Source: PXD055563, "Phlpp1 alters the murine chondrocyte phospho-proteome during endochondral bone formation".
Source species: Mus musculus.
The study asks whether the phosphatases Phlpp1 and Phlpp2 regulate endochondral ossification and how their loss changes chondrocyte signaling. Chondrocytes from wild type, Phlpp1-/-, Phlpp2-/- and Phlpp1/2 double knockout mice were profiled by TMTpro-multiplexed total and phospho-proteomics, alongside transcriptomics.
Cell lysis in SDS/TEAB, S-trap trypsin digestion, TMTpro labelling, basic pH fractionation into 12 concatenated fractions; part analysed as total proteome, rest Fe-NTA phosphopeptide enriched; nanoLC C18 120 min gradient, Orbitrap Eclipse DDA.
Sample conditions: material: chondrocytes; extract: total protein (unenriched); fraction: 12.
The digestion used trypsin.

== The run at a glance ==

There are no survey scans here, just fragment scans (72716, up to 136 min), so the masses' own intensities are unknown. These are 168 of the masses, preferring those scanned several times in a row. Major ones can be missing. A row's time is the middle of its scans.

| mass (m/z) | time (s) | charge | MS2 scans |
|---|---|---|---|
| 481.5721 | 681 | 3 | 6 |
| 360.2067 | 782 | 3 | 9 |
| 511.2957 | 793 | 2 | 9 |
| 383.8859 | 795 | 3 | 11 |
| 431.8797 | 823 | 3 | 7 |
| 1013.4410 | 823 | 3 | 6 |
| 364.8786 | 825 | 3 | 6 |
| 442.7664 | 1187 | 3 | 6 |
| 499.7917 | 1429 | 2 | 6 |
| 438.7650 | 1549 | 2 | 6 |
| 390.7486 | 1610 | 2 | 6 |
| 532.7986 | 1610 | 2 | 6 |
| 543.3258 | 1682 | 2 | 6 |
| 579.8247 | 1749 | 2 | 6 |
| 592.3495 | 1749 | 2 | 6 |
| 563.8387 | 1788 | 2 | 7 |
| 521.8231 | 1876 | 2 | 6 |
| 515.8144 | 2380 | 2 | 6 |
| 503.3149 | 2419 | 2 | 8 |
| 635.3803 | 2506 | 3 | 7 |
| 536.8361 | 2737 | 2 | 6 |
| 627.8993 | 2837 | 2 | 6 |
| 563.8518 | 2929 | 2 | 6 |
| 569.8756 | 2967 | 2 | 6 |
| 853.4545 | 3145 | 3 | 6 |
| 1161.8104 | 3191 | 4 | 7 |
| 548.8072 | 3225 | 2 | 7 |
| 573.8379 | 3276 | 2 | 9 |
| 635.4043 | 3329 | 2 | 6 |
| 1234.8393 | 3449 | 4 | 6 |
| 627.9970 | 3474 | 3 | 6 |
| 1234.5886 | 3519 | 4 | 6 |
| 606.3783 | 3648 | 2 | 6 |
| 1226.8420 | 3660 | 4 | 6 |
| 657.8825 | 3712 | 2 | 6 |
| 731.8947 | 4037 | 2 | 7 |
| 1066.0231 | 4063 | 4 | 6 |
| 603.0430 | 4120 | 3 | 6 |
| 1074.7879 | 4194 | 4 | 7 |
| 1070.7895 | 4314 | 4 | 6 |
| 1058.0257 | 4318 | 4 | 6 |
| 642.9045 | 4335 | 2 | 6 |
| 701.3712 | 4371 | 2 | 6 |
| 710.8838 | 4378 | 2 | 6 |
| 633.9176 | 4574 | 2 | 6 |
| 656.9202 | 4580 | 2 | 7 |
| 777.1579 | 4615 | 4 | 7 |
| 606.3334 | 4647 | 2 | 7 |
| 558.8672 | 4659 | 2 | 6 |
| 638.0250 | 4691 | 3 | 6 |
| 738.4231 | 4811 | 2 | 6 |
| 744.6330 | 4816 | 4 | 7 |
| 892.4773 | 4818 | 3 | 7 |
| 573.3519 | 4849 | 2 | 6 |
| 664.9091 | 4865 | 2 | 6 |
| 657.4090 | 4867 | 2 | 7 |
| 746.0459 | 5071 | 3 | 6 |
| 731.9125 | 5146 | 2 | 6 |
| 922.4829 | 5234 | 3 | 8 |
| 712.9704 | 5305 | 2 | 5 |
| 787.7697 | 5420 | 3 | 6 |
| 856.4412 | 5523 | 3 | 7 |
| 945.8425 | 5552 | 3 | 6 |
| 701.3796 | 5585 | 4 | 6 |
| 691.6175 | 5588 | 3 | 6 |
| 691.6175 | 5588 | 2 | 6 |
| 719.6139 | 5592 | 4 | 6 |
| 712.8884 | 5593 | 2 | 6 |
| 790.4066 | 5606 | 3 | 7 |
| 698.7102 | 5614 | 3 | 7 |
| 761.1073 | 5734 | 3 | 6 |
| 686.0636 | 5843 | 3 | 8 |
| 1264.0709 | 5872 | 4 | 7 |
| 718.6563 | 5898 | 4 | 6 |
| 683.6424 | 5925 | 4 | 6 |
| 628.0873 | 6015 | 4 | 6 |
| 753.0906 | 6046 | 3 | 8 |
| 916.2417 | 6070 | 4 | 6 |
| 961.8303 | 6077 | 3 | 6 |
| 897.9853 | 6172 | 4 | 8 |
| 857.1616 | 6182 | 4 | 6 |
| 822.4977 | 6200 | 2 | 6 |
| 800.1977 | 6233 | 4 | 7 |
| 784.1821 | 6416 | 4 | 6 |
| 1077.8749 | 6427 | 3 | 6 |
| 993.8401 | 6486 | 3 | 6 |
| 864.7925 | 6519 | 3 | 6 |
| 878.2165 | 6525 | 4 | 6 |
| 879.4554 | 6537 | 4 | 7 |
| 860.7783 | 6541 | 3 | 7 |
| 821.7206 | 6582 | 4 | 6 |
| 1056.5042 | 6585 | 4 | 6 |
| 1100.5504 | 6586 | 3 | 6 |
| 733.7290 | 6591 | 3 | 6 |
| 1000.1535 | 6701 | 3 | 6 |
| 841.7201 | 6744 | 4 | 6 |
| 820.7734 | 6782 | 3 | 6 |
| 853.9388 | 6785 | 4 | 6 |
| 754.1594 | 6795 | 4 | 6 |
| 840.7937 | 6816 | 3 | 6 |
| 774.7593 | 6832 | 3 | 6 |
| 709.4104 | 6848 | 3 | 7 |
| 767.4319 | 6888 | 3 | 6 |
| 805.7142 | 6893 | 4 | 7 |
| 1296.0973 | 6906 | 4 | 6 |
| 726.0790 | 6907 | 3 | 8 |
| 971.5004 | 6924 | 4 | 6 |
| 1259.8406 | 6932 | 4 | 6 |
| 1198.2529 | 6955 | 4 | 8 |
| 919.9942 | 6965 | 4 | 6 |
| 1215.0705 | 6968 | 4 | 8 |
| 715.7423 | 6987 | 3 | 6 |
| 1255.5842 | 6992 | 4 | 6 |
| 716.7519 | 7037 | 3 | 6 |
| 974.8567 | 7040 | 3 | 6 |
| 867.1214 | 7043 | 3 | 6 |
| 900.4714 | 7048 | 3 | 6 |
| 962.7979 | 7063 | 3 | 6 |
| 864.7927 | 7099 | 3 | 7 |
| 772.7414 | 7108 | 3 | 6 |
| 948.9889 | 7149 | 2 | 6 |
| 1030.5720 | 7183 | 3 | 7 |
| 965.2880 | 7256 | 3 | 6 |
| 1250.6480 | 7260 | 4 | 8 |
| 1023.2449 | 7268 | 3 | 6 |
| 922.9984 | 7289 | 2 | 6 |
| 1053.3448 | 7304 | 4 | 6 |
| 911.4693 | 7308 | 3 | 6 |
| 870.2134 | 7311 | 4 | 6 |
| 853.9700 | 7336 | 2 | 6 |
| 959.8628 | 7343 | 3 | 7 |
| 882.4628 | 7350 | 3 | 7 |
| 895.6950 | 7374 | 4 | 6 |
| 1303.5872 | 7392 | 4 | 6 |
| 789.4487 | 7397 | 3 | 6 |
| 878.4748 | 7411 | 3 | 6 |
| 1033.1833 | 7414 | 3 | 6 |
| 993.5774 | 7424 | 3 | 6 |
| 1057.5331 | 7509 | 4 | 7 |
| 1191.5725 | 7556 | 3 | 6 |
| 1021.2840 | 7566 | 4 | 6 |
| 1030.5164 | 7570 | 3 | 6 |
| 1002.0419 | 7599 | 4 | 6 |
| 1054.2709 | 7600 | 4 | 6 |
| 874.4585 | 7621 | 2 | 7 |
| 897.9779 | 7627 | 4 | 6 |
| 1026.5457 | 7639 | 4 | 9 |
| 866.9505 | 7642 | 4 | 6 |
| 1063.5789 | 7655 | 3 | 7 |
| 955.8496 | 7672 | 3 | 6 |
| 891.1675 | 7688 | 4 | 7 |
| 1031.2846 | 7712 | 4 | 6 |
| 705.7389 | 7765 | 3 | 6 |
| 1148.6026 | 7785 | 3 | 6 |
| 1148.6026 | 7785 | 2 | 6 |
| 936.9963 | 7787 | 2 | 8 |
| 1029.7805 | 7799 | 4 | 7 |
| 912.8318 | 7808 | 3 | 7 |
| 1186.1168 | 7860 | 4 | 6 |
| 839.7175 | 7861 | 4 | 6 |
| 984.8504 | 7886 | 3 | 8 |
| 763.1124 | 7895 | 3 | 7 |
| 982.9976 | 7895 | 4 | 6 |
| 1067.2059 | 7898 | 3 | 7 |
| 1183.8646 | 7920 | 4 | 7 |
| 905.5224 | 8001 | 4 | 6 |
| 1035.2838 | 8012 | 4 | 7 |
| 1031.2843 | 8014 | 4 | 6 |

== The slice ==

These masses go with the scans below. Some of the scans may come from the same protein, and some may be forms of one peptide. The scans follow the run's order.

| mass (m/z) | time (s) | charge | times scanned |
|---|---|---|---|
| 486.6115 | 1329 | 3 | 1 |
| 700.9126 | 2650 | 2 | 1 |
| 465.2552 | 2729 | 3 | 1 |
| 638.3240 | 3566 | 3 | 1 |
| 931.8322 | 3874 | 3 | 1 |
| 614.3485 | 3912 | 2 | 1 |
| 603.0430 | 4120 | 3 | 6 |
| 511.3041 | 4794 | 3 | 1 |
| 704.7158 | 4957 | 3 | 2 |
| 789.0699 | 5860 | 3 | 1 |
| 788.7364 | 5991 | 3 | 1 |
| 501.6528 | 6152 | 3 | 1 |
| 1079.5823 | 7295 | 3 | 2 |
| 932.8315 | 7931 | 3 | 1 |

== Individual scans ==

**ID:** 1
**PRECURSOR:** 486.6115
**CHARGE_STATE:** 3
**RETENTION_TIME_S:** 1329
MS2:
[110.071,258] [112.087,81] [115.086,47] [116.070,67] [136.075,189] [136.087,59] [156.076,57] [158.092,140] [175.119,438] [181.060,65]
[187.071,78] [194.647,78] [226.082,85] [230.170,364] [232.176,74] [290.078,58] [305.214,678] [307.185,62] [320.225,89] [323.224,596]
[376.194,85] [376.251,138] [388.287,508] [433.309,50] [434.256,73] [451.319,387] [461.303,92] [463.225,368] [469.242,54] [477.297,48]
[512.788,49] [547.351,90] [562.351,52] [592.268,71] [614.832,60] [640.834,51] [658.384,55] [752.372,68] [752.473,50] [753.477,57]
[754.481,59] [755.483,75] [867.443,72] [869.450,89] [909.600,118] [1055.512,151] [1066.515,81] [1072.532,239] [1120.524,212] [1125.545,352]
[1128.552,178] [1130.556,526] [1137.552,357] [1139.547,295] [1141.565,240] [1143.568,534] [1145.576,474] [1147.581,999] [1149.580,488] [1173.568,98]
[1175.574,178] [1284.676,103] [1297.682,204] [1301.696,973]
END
Proposed peptides: {"(tmtpro)-EK(tmtpro)ESGGSR": "55%", "(tmtpro)-EEK(tmtpro)SSNR": "30%"}
Peaks accounted for, taking the likeliest candidate: immonium R-NH3 = 112.087; y(1)-NH3 = 158.092; y(1) = 175.119; cleaved tag = 305.214; y(4) = 376.194; b(1) = 434.256; y(5) = 463.225; y(7)^2+ = 512.788; y(6) = 592.268

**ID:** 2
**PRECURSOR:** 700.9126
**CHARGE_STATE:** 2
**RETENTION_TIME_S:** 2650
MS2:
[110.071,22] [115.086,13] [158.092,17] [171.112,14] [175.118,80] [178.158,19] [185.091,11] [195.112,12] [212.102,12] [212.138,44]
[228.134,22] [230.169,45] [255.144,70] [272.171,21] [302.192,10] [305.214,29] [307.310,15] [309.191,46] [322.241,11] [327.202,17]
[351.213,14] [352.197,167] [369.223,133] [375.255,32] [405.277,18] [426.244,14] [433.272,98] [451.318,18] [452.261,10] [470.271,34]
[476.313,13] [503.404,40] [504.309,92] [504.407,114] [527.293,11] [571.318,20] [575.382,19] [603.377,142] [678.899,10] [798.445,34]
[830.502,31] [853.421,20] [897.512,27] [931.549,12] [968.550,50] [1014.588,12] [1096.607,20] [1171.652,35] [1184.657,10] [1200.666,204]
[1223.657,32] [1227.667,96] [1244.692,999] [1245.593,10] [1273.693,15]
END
Proposed peptides: {"(tmtpro)-QAVVQTTPPR": "99%"}
Peaks accounted for: y(1)-NH3 = 158.092; y(1) = 175.118; y(2)-NH3 = 255.144; y(2) = 272.171; cleaved tag = 305.214; int(VVQ) = 327.202; y(3)-H2O = 351.213; y(3)-NH3 = 352.197; y(3) = 369.223; a(1) = 405.277; b(1) = 433.272; y(4)-H2O = 452.261; y(4) = 470.271; a(2) = 476.313; b(2) = 504.309; y(5) = 571.318; a(3) = 575.382; b(3) = 603.377; y(7) = 798.445; b(5) = 830.502; y(8) = 897.512; b(6) = 931.549; y(9) = 968.550; b(7)-H2O = 1014.588

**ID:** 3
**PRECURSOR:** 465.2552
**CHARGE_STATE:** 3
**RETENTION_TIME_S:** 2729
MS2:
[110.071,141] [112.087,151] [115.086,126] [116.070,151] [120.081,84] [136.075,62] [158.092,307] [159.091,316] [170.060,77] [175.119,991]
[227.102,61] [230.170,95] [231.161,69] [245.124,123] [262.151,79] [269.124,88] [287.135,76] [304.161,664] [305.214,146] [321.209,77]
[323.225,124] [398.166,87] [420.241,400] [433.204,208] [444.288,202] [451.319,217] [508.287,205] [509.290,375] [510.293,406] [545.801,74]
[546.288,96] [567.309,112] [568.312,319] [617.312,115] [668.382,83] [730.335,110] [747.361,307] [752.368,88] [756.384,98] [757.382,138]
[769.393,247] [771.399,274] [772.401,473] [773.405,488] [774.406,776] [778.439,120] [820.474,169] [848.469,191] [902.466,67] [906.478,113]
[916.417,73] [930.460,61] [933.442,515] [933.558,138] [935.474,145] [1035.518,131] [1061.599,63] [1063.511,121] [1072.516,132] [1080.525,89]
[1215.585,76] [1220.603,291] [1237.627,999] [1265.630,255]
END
Proposed peptides: {"(tmtpro)-RWNSIEER": "99%"}
Peaks accounted for: immonium R-NH3 = 112.087; y(1)-NH3 = 158.092; immonium W = 159.091; y(1) = 175.119; b(1)^2+ = 231.161; y(2)-NH3 = 287.135; y(2) = 304.161; cleaved tag = 305.214; y(3) = 433.204; b(6)^2+ = 545.801; y(4) = 546.288; y(6)-NH3 = 730.335; y(6) = 747.361; a(4) = 820.474; b(4) = 848.469; y(7)-NH3 = 916.417; y(7) = 933.442

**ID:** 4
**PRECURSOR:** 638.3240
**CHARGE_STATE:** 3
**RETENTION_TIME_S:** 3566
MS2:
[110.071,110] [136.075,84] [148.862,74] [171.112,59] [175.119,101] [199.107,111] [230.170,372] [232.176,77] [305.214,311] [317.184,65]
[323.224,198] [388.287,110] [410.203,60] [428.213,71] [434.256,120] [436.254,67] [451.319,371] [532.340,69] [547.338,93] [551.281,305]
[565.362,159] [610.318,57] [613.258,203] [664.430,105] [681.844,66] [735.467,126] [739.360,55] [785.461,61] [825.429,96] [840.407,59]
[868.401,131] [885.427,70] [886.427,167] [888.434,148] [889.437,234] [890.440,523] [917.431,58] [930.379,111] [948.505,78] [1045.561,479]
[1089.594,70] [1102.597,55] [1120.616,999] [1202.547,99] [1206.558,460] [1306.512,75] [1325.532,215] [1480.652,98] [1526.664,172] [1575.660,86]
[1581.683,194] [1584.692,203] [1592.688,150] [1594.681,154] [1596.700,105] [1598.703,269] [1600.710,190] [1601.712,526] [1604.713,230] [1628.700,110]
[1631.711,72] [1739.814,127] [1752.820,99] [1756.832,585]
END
Proposed peptides: no reliable match

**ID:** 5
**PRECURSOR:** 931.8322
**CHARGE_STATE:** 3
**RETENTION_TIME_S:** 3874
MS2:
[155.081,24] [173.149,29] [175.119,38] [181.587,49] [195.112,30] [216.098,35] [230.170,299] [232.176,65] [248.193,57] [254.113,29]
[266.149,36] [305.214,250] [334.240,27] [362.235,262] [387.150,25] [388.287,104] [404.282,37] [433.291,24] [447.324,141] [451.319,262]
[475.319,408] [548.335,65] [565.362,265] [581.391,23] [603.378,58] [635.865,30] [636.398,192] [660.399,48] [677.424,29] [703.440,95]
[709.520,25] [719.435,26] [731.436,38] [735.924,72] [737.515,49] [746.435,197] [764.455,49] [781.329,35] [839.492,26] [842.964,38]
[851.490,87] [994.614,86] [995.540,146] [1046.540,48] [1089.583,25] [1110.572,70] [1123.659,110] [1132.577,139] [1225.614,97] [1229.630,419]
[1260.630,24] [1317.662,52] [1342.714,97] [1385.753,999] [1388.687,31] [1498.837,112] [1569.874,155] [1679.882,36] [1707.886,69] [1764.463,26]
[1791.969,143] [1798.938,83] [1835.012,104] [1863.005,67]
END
Proposed peptides: {"(tmtpro)-K(tmtpro)QEEFDIANN(deam)GSSQANK(tmtpro)": "98%"}
Peaks accounted for: int(SQ) = 216.098; cleaved tag = 305.214; int(QEE) = 387.150; b(2)^2+ = 433.291; y(1) = 451.319; y(2)-NH3 = 548.335; y(2) = 565.362; b(5)^2+ = 635.865; y(3) = 636.398; a(1) = 709.520; b(1) = 737.515; y(4) = 764.455; y(5) = 851.490; b(3) = 994.614; y(7) = 995.540; y(8) = 1110.572; b(4) = 1123.659; b(6) = 1385.753; b(7) = 1498.837; b(8) = 1569.874; b(10) = 1798.938

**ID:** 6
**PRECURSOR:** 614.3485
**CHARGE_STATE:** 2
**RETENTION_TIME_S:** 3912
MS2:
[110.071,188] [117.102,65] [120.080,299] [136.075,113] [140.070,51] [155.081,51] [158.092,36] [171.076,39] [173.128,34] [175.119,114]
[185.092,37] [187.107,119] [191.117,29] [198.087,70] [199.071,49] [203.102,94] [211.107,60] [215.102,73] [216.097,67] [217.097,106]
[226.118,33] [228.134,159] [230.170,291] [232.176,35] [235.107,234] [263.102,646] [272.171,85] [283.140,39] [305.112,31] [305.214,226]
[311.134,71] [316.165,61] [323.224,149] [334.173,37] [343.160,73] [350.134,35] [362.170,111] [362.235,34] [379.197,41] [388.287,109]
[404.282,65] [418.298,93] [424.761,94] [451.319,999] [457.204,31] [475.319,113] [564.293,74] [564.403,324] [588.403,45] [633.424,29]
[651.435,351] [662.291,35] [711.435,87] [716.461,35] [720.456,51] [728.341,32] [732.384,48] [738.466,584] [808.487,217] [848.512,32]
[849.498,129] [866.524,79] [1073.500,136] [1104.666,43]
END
Proposed peptides: {"FDVQSSLK(tmtpro)": "99%"}
Peaks accounted for: immonium F = 120.080; int(DV-CO) = 187.107; int(QS-H2O) = 198.087; int(DV) = 215.102; int(QS) = 216.097; int(VQ) = 228.134; a(2) = 235.107; b(2) = 263.102; cleaved tag = 305.214; a(3) = 334.173; int(DVQ) = 343.160; b(3) = 362.170; y(5)-H2O^2+ = 424.761; y(1) = 451.319; y(2) = 564.403; y(3)-H2O = 633.424; y(3) = 651.435; y(4)-H2O = 720.456; y(4) = 738.466; y(5)-H2O = 848.512; y(5)-NH3 = 849.498; y(5) = 866.524

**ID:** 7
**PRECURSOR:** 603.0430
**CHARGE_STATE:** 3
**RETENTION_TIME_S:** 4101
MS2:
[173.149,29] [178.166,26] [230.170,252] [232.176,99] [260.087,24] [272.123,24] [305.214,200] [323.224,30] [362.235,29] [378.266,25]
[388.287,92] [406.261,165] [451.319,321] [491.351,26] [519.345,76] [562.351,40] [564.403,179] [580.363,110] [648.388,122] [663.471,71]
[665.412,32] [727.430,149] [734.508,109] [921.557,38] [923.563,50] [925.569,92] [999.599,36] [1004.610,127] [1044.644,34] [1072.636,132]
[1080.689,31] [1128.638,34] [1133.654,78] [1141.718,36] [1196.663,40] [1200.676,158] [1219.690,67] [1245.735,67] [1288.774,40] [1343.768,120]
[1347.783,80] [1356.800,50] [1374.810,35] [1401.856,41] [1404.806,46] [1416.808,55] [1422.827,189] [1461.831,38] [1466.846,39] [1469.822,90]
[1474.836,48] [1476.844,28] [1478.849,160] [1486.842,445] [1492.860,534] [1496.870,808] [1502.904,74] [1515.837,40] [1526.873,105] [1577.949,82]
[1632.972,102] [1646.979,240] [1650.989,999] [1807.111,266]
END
Proposed peptides: {"(tmtpro)-TIEK(tmtpro)FEK(tmtpro)": "99%"}
Peaks accounted for: cleaved tag = 305.214; a(1) = 378.266; b(1) = 406.261; y(1) = 451.319; a(2) = 491.351; b(2) = 519.345; y(2)-H2O = 562.351; y(2) = 580.363; b(3) = 648.388; y(3) = 727.430; b(4) = 1080.689; y(4)-H2O = 1141.718; y(5) = 1288.774; b(6) = 1356.800; y(6) = 1401.856; precursor = 1807.111

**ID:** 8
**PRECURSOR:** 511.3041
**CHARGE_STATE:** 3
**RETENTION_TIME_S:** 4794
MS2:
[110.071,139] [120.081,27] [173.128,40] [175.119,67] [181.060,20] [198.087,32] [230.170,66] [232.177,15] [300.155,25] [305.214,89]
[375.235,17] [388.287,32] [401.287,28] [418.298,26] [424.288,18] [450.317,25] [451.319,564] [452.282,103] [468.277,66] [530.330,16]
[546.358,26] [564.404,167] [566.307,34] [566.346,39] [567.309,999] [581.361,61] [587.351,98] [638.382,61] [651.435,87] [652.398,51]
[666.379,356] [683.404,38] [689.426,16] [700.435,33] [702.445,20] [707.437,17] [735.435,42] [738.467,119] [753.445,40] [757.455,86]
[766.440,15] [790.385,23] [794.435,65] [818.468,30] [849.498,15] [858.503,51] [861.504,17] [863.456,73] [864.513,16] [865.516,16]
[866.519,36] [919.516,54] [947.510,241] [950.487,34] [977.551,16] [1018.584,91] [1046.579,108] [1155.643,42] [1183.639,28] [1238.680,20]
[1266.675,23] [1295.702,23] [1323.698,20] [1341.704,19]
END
Compared with scan 6, this peptide measures about 304.21 Da heavier. The peaks in common include that scan's y(1), y(2), y(3), y(4) and y(5). Shifted by that mass: that scan's b(2) to 567.309, b(3) to 666.379.
Proposed peptides: {"(tmtpro)-FDVQSSLK(tmtpro)": "99%"}
Peaks accounted for: immonium F = 120.081; cleaved tag = 305.214; a(1) = 424.288; y(1) = 451.319; b(1) = 452.282; y(2) = 564.404; b(2) = 567.309; a(3) = 638.382; y(3) = 651.435; b(3) = 666.379; y(4) = 738.467; a(4) = 766.440; b(4) = 794.435; y(5)-NH3 = 849.498; b(5)-H2O = 863.456; y(5) = 866.519; b(6)-H2O = 950.487
Likely interfering peptide: (tmtpro)-LRDEEVHTGLGELLR, charge 4, m/z 511.04; its peaks: y(1) = 175.119; y(3) = 401.287; y(4) = 530.330; y(5) = 587.351; b(3) = 689.426; y(6) = 700.435; y(7) = 757.455; b(4) = 818.468; y(8) = 858.503; b(5) = 947.510; b(6) = 1046.579; b(7) = 1183.639; b(9) = 1341.704

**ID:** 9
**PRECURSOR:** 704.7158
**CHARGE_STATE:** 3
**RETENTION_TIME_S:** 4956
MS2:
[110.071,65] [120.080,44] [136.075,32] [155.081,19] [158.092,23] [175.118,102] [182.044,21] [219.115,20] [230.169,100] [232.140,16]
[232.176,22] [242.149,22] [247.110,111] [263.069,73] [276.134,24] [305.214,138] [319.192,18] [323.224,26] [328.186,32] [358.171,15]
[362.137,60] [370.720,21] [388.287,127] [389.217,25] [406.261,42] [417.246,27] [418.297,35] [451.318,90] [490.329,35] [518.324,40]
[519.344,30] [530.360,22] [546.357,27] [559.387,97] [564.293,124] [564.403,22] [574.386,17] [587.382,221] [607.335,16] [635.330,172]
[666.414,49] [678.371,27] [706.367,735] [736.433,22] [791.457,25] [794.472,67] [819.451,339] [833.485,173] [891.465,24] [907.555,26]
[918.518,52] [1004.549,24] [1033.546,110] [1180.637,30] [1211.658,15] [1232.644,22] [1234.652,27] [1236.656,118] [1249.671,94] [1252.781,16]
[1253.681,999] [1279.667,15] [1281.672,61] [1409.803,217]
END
Proposed peptides: {"(tmtpro)-SGDAAIVDM(ox)VPGK(tmtpro)PM": "99%"}
Peaks accounted for: y(2) = 247.110; cleaved tag = 305.214; int(IVD) = 328.186; int(VDM(ox)) = 362.137; y(5)^2+ = 417.246; b(3) = 564.293; int(PGK(tmtpro)) = 587.382; a(4) = 607.335; b(4) = 635.330; a(5) = 678.371; b(5) = 706.367; y(4) = 736.433; a(6) = 791.457; b(6) = 819.451; y(5) = 833.485; b(7) = 918.518; b(8) = 1033.546

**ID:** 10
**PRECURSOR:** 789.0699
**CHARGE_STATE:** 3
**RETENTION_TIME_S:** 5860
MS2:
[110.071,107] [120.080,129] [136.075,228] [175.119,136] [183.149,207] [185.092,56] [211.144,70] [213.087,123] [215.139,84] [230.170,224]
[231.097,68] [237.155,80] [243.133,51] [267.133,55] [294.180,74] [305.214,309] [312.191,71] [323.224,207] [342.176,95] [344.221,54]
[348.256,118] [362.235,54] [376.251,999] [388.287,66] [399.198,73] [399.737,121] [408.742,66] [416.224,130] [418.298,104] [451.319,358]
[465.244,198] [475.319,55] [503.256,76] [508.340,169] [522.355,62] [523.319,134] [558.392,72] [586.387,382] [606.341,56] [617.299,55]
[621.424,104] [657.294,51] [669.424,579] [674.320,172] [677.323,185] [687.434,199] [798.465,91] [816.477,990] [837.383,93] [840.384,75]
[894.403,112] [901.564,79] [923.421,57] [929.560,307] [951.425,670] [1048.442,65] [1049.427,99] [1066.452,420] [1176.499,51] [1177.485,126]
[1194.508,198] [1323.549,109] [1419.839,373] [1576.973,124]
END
Proposed peptides: {"(tmtpro)-APITELLEQN(deam)GGYGNSGPSR": "99%"}
Peaks accounted for: immonium Y = 136.075; y(1) = 175.119; int(PI-CO) = 183.149; int(PS) = 185.092; int(PI) = 211.144; int(TE-H2O) = 213.087; int(IT) = 215.139; int(TE) = 231.097; int(EL) = 243.133; int(PIT-H2O) = 294.180; cleaved tag = 305.214; int(PIT) = 312.191; y(3)-NH3 = 342.176; a(1) = 348.256; b(1) = 376.251; y(4)-NH3 = 399.198; y(4) = 416.224; y(5) = 503.256; a(3) = 558.392; b(3) = 586.387; y(6) = 617.299; y(7)-NH3 = 657.294; b(4)-H2O = 669.424; y(7) = 674.320; b(4) = 687.434; b(5)-H2O = 798.465; b(5) = 816.477; y(8) = 837.383; y(9) = 894.403; a(6) = 901.564; b(6) = 929.560; y(10) = 951.425; y(11)-H2O = 1048.442; y(11)-NH3 = 1049.427; y(11) = 1066.452; y(12)-H2O = 1176.499; y(12)-NH3 = 1177.485; y(12) = 1194.508; y(13) = 1323.549

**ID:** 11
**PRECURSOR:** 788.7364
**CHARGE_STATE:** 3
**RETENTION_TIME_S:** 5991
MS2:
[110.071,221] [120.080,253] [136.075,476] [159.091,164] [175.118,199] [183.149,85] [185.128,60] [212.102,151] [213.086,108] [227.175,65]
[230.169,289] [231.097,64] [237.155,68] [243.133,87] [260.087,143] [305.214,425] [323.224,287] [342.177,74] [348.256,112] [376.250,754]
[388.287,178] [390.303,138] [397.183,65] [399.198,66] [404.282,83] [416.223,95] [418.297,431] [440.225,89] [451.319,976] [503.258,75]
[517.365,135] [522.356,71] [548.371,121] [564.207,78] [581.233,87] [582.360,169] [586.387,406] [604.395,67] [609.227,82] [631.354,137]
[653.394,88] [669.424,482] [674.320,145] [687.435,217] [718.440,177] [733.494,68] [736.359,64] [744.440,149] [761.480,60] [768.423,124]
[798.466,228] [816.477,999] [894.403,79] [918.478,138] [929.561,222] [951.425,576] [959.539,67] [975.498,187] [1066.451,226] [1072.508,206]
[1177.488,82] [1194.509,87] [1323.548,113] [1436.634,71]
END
Compared with scan 10, this peptide measures about 1.00 Da lighter. Recurring here: scan 10's b(5), b(6), y(1), y(4), y(5), y(7), y(9) and y(10).
Proposed peptides: {"(tmtpro)-APITELLEQNGGYGNSGPSR": "90%"}
Peaks accounted for: immonium Y = 136.075; y(1) = 175.118; int(TE-H2O) = 213.086; int(LL) = 227.175; int(TE) = 231.097; int(EL) = 243.133; cleaved tag = 305.214; y(3)-NH3 = 342.177; a(1) = 348.256; b(1) = 376.250; y(4)-NH3 = 399.198; y(4) = 416.223; y(5) = 503.258; b(3) = 586.387; b(4)-H2O = 669.424; y(7) = 674.320; b(4) = 687.435; b(5)-H2O = 798.466; b(5) = 816.477; y(9) = 894.403; b(6) = 929.561; y(10) = 951.425

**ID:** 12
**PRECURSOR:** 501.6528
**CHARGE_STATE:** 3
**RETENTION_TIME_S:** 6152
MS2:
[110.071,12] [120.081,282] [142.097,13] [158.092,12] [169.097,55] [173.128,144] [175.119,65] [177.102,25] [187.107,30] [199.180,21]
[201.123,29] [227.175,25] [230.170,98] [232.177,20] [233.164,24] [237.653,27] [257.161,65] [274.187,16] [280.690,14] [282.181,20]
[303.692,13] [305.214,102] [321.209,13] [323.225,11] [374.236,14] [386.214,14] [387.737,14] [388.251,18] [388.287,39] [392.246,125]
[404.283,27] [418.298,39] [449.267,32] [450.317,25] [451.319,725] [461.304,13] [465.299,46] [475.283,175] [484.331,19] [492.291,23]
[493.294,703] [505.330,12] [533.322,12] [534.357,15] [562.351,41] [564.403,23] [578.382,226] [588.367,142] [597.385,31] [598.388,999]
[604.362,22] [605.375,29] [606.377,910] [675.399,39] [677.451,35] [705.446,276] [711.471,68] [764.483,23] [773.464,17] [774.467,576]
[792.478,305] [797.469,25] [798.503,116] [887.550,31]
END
Proposed peptides: {"(tmtpro)-STIVSIFK(tmtpro)": "99%"}
Peaks accounted for: immonium F = 120.081; int(VS-H2O) = 169.097; int(SI-CO) = 173.128; int(VS) = 187.107; int(SI) = 201.123; cleaved tag = 305.214; b(1) = 392.246; y(1) = 451.319; a(2) = 465.299; b(2)-H2O = 475.283; b(2) = 493.294; a(3) = 578.382; b(3)-H2O = 588.367; y(2) = 598.388; b(3) = 606.377; a(4) = 677.451; b(4) = 705.446; y(3) = 711.471; a(5) = 764.483; b(5)-H2O = 774.467; b(5) = 792.478; y(4) = 798.503; b(6)-H2O = 887.550

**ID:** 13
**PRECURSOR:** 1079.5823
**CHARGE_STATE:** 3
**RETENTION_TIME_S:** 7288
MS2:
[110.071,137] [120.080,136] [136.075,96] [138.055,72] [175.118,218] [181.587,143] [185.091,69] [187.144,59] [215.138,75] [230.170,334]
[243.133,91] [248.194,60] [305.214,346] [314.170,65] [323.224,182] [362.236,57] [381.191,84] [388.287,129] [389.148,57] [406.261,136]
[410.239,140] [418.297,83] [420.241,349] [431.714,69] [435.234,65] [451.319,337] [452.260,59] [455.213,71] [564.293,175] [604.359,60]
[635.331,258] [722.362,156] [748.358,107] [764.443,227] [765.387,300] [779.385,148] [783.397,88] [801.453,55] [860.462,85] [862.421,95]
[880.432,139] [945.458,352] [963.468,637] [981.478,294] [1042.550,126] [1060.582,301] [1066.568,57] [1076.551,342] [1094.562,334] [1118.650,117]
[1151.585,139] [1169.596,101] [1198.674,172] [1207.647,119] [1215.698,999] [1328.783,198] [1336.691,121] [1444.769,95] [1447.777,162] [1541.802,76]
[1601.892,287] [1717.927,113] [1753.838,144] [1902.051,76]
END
Proposed peptides: {"(tmtpro)-DGSASGTTLLEALDC(cam)ILPPTRPTDK(tmtpro)": "99%"}
Peaks accounted for: int(TL-CO) = 187.144; int(TL) = 215.138; int(LE) = 243.133; cleaved tag = 305.214; int(LEA) = 314.170; int(LDC(cam)) = 389.148; b(1) = 420.241; y(1) = 451.319; y(5)-NH3^2+ = 452.260; b(3) = 564.293; b(4) = 635.331; b(5) = 722.362; y(4) = 764.443; b(6) = 779.385; y(11)^2+ = 801.453; b(7)-H2O = 862.421; b(7) = 880.432; b(8)-H2O = 963.468; b(8) = 981.478; a(9) = 1066.568; b(9)-H2O = 1076.551; b(9) = 1094.562; y(7) = 1118.650; y(8)-NH3 = 1198.674; b(10) = 1207.647; y(8) = 1215.698; y(9) = 1328.783; b(11) = 1336.691; y(11) = 1601.892

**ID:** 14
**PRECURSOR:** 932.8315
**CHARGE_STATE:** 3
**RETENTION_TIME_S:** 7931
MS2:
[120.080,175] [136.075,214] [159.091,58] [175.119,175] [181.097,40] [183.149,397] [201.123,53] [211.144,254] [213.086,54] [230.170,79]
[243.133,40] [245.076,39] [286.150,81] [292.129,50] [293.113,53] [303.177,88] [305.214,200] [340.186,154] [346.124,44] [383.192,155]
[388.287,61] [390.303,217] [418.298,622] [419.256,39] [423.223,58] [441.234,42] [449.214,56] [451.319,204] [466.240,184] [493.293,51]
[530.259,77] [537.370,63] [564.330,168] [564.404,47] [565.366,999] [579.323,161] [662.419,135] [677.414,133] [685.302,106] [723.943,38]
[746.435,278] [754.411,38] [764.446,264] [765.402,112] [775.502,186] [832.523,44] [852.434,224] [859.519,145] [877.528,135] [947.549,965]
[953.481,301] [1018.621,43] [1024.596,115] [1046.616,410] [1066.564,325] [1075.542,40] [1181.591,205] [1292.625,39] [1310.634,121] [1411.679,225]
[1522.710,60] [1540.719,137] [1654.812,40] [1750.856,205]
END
Proposed peptides: {"(tmtpro)-IFPIGDVPLETEDLTSWLYQR": "99%"}
Peaks accounted for: immonium F = 120.080; immonium Y = 136.075; immonium W = 159.091; y(1) = 175.119; int(PI-CO) = 183.149; int(PI) = 211.144; int(LE) = 243.133; int(ED) = 245.076; y(2)-NH3 = 286.150; int(YQ) = 292.129; y(2) = 303.177; cleaved tag = 305.214; int(PLE) = 340.186; int(TED) = 346.124; int(PIGD) = 383.192; a(1) = 390.303; b(1) = 418.298; int(PLET) = 441.234; y(3)-NH3 = 449.214; y(3) = 466.240; a(2) = 537.370; b(2) = 565.366; y(4) = 579.323; b(3) = 662.419; int(PLETED) = 685.302; y(5) = 765.402; b(4) = 775.502; b(5) = 832.523; y(6) = 852.434; b(6) = 947.549; y(7) = 953.481; a(7) = 1018.621; b(7) = 1046.616; y(8) = 1066.564; y(9) = 1181.591; y(10)-H2O = 1292.625; y(10) = 1310.634; y(11) = 1411.679; y(12)-H2O = 1522.710; y(12) = 1540.719; y(14) = 1750.856

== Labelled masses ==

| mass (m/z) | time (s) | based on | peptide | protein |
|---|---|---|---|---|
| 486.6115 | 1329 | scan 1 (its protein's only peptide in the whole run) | (tmtpro)-EK(tmtpro)ESGGSR (uncertain) | Slc16a10, if the peptide is right (rests on one peptide) |
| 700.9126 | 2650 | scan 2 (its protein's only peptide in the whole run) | (tmtpro)-QAVVQTTPPR | Tmem209 (rests on one peptide) |
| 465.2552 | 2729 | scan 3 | (tmtpro)-RWNSIEER | Stub1 |
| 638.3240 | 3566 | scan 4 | no label | - |
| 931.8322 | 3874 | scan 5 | (tmtpro)-K(tmtpro)QEEFDIANN(deam)GSSQANK(tmtpro) | Tpp2 |
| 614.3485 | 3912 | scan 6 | FDVQSSLK(tmtpro) | Tpp2 |
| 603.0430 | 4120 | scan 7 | (tmtpro)-TIEK(tmtpro)FEK(tmtpro) | Eef1a1 (or a close relative) |
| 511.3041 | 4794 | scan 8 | (tmtpro)-FDVQSSLK(tmtpro) | Tpp2 |
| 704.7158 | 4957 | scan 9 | (tmtpro)-SGDAAIVDM(ox)VPGK(tmtpro)PM | Eef1a1 |
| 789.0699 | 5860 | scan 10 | (tmtpro)-APITELLEQN(deam)GGYGNSGPSR | Gak |
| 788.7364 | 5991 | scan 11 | (tmtpro)-APITELLEQNGGYGNSGPSR | Gak |
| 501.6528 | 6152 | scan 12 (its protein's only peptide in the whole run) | (tmtpro)-STIVSIFK(tmtpro) | Tmx3 (rests on one peptide) |
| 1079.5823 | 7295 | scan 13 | (tmtpro)-DGSASGTTLLEALDC(cam)ILPPTRPTDK(tmtpro) | Eef1a1 |
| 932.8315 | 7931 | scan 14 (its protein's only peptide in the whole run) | (tmtpro)-IFPIGDVPLETEDLTSWLYQR | Lpgat1 (rests on one peptide) |

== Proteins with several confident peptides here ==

- Scans 5, 6 and 8: 2 peptides of Tripeptidyl-peptidase 2 (Tpp2, Q64514). These scans cover residues 152-168 and 773-780 of its 1262 residues.
- Scans 7, 9 and 13: 3 peptides of Elongation factor 1-alpha 1 (Eef1a1, P10126). These scans cover residues 38-44, 220-244 and 396-410 of its 462 residues. 1 of the peptides could also come from a close relative.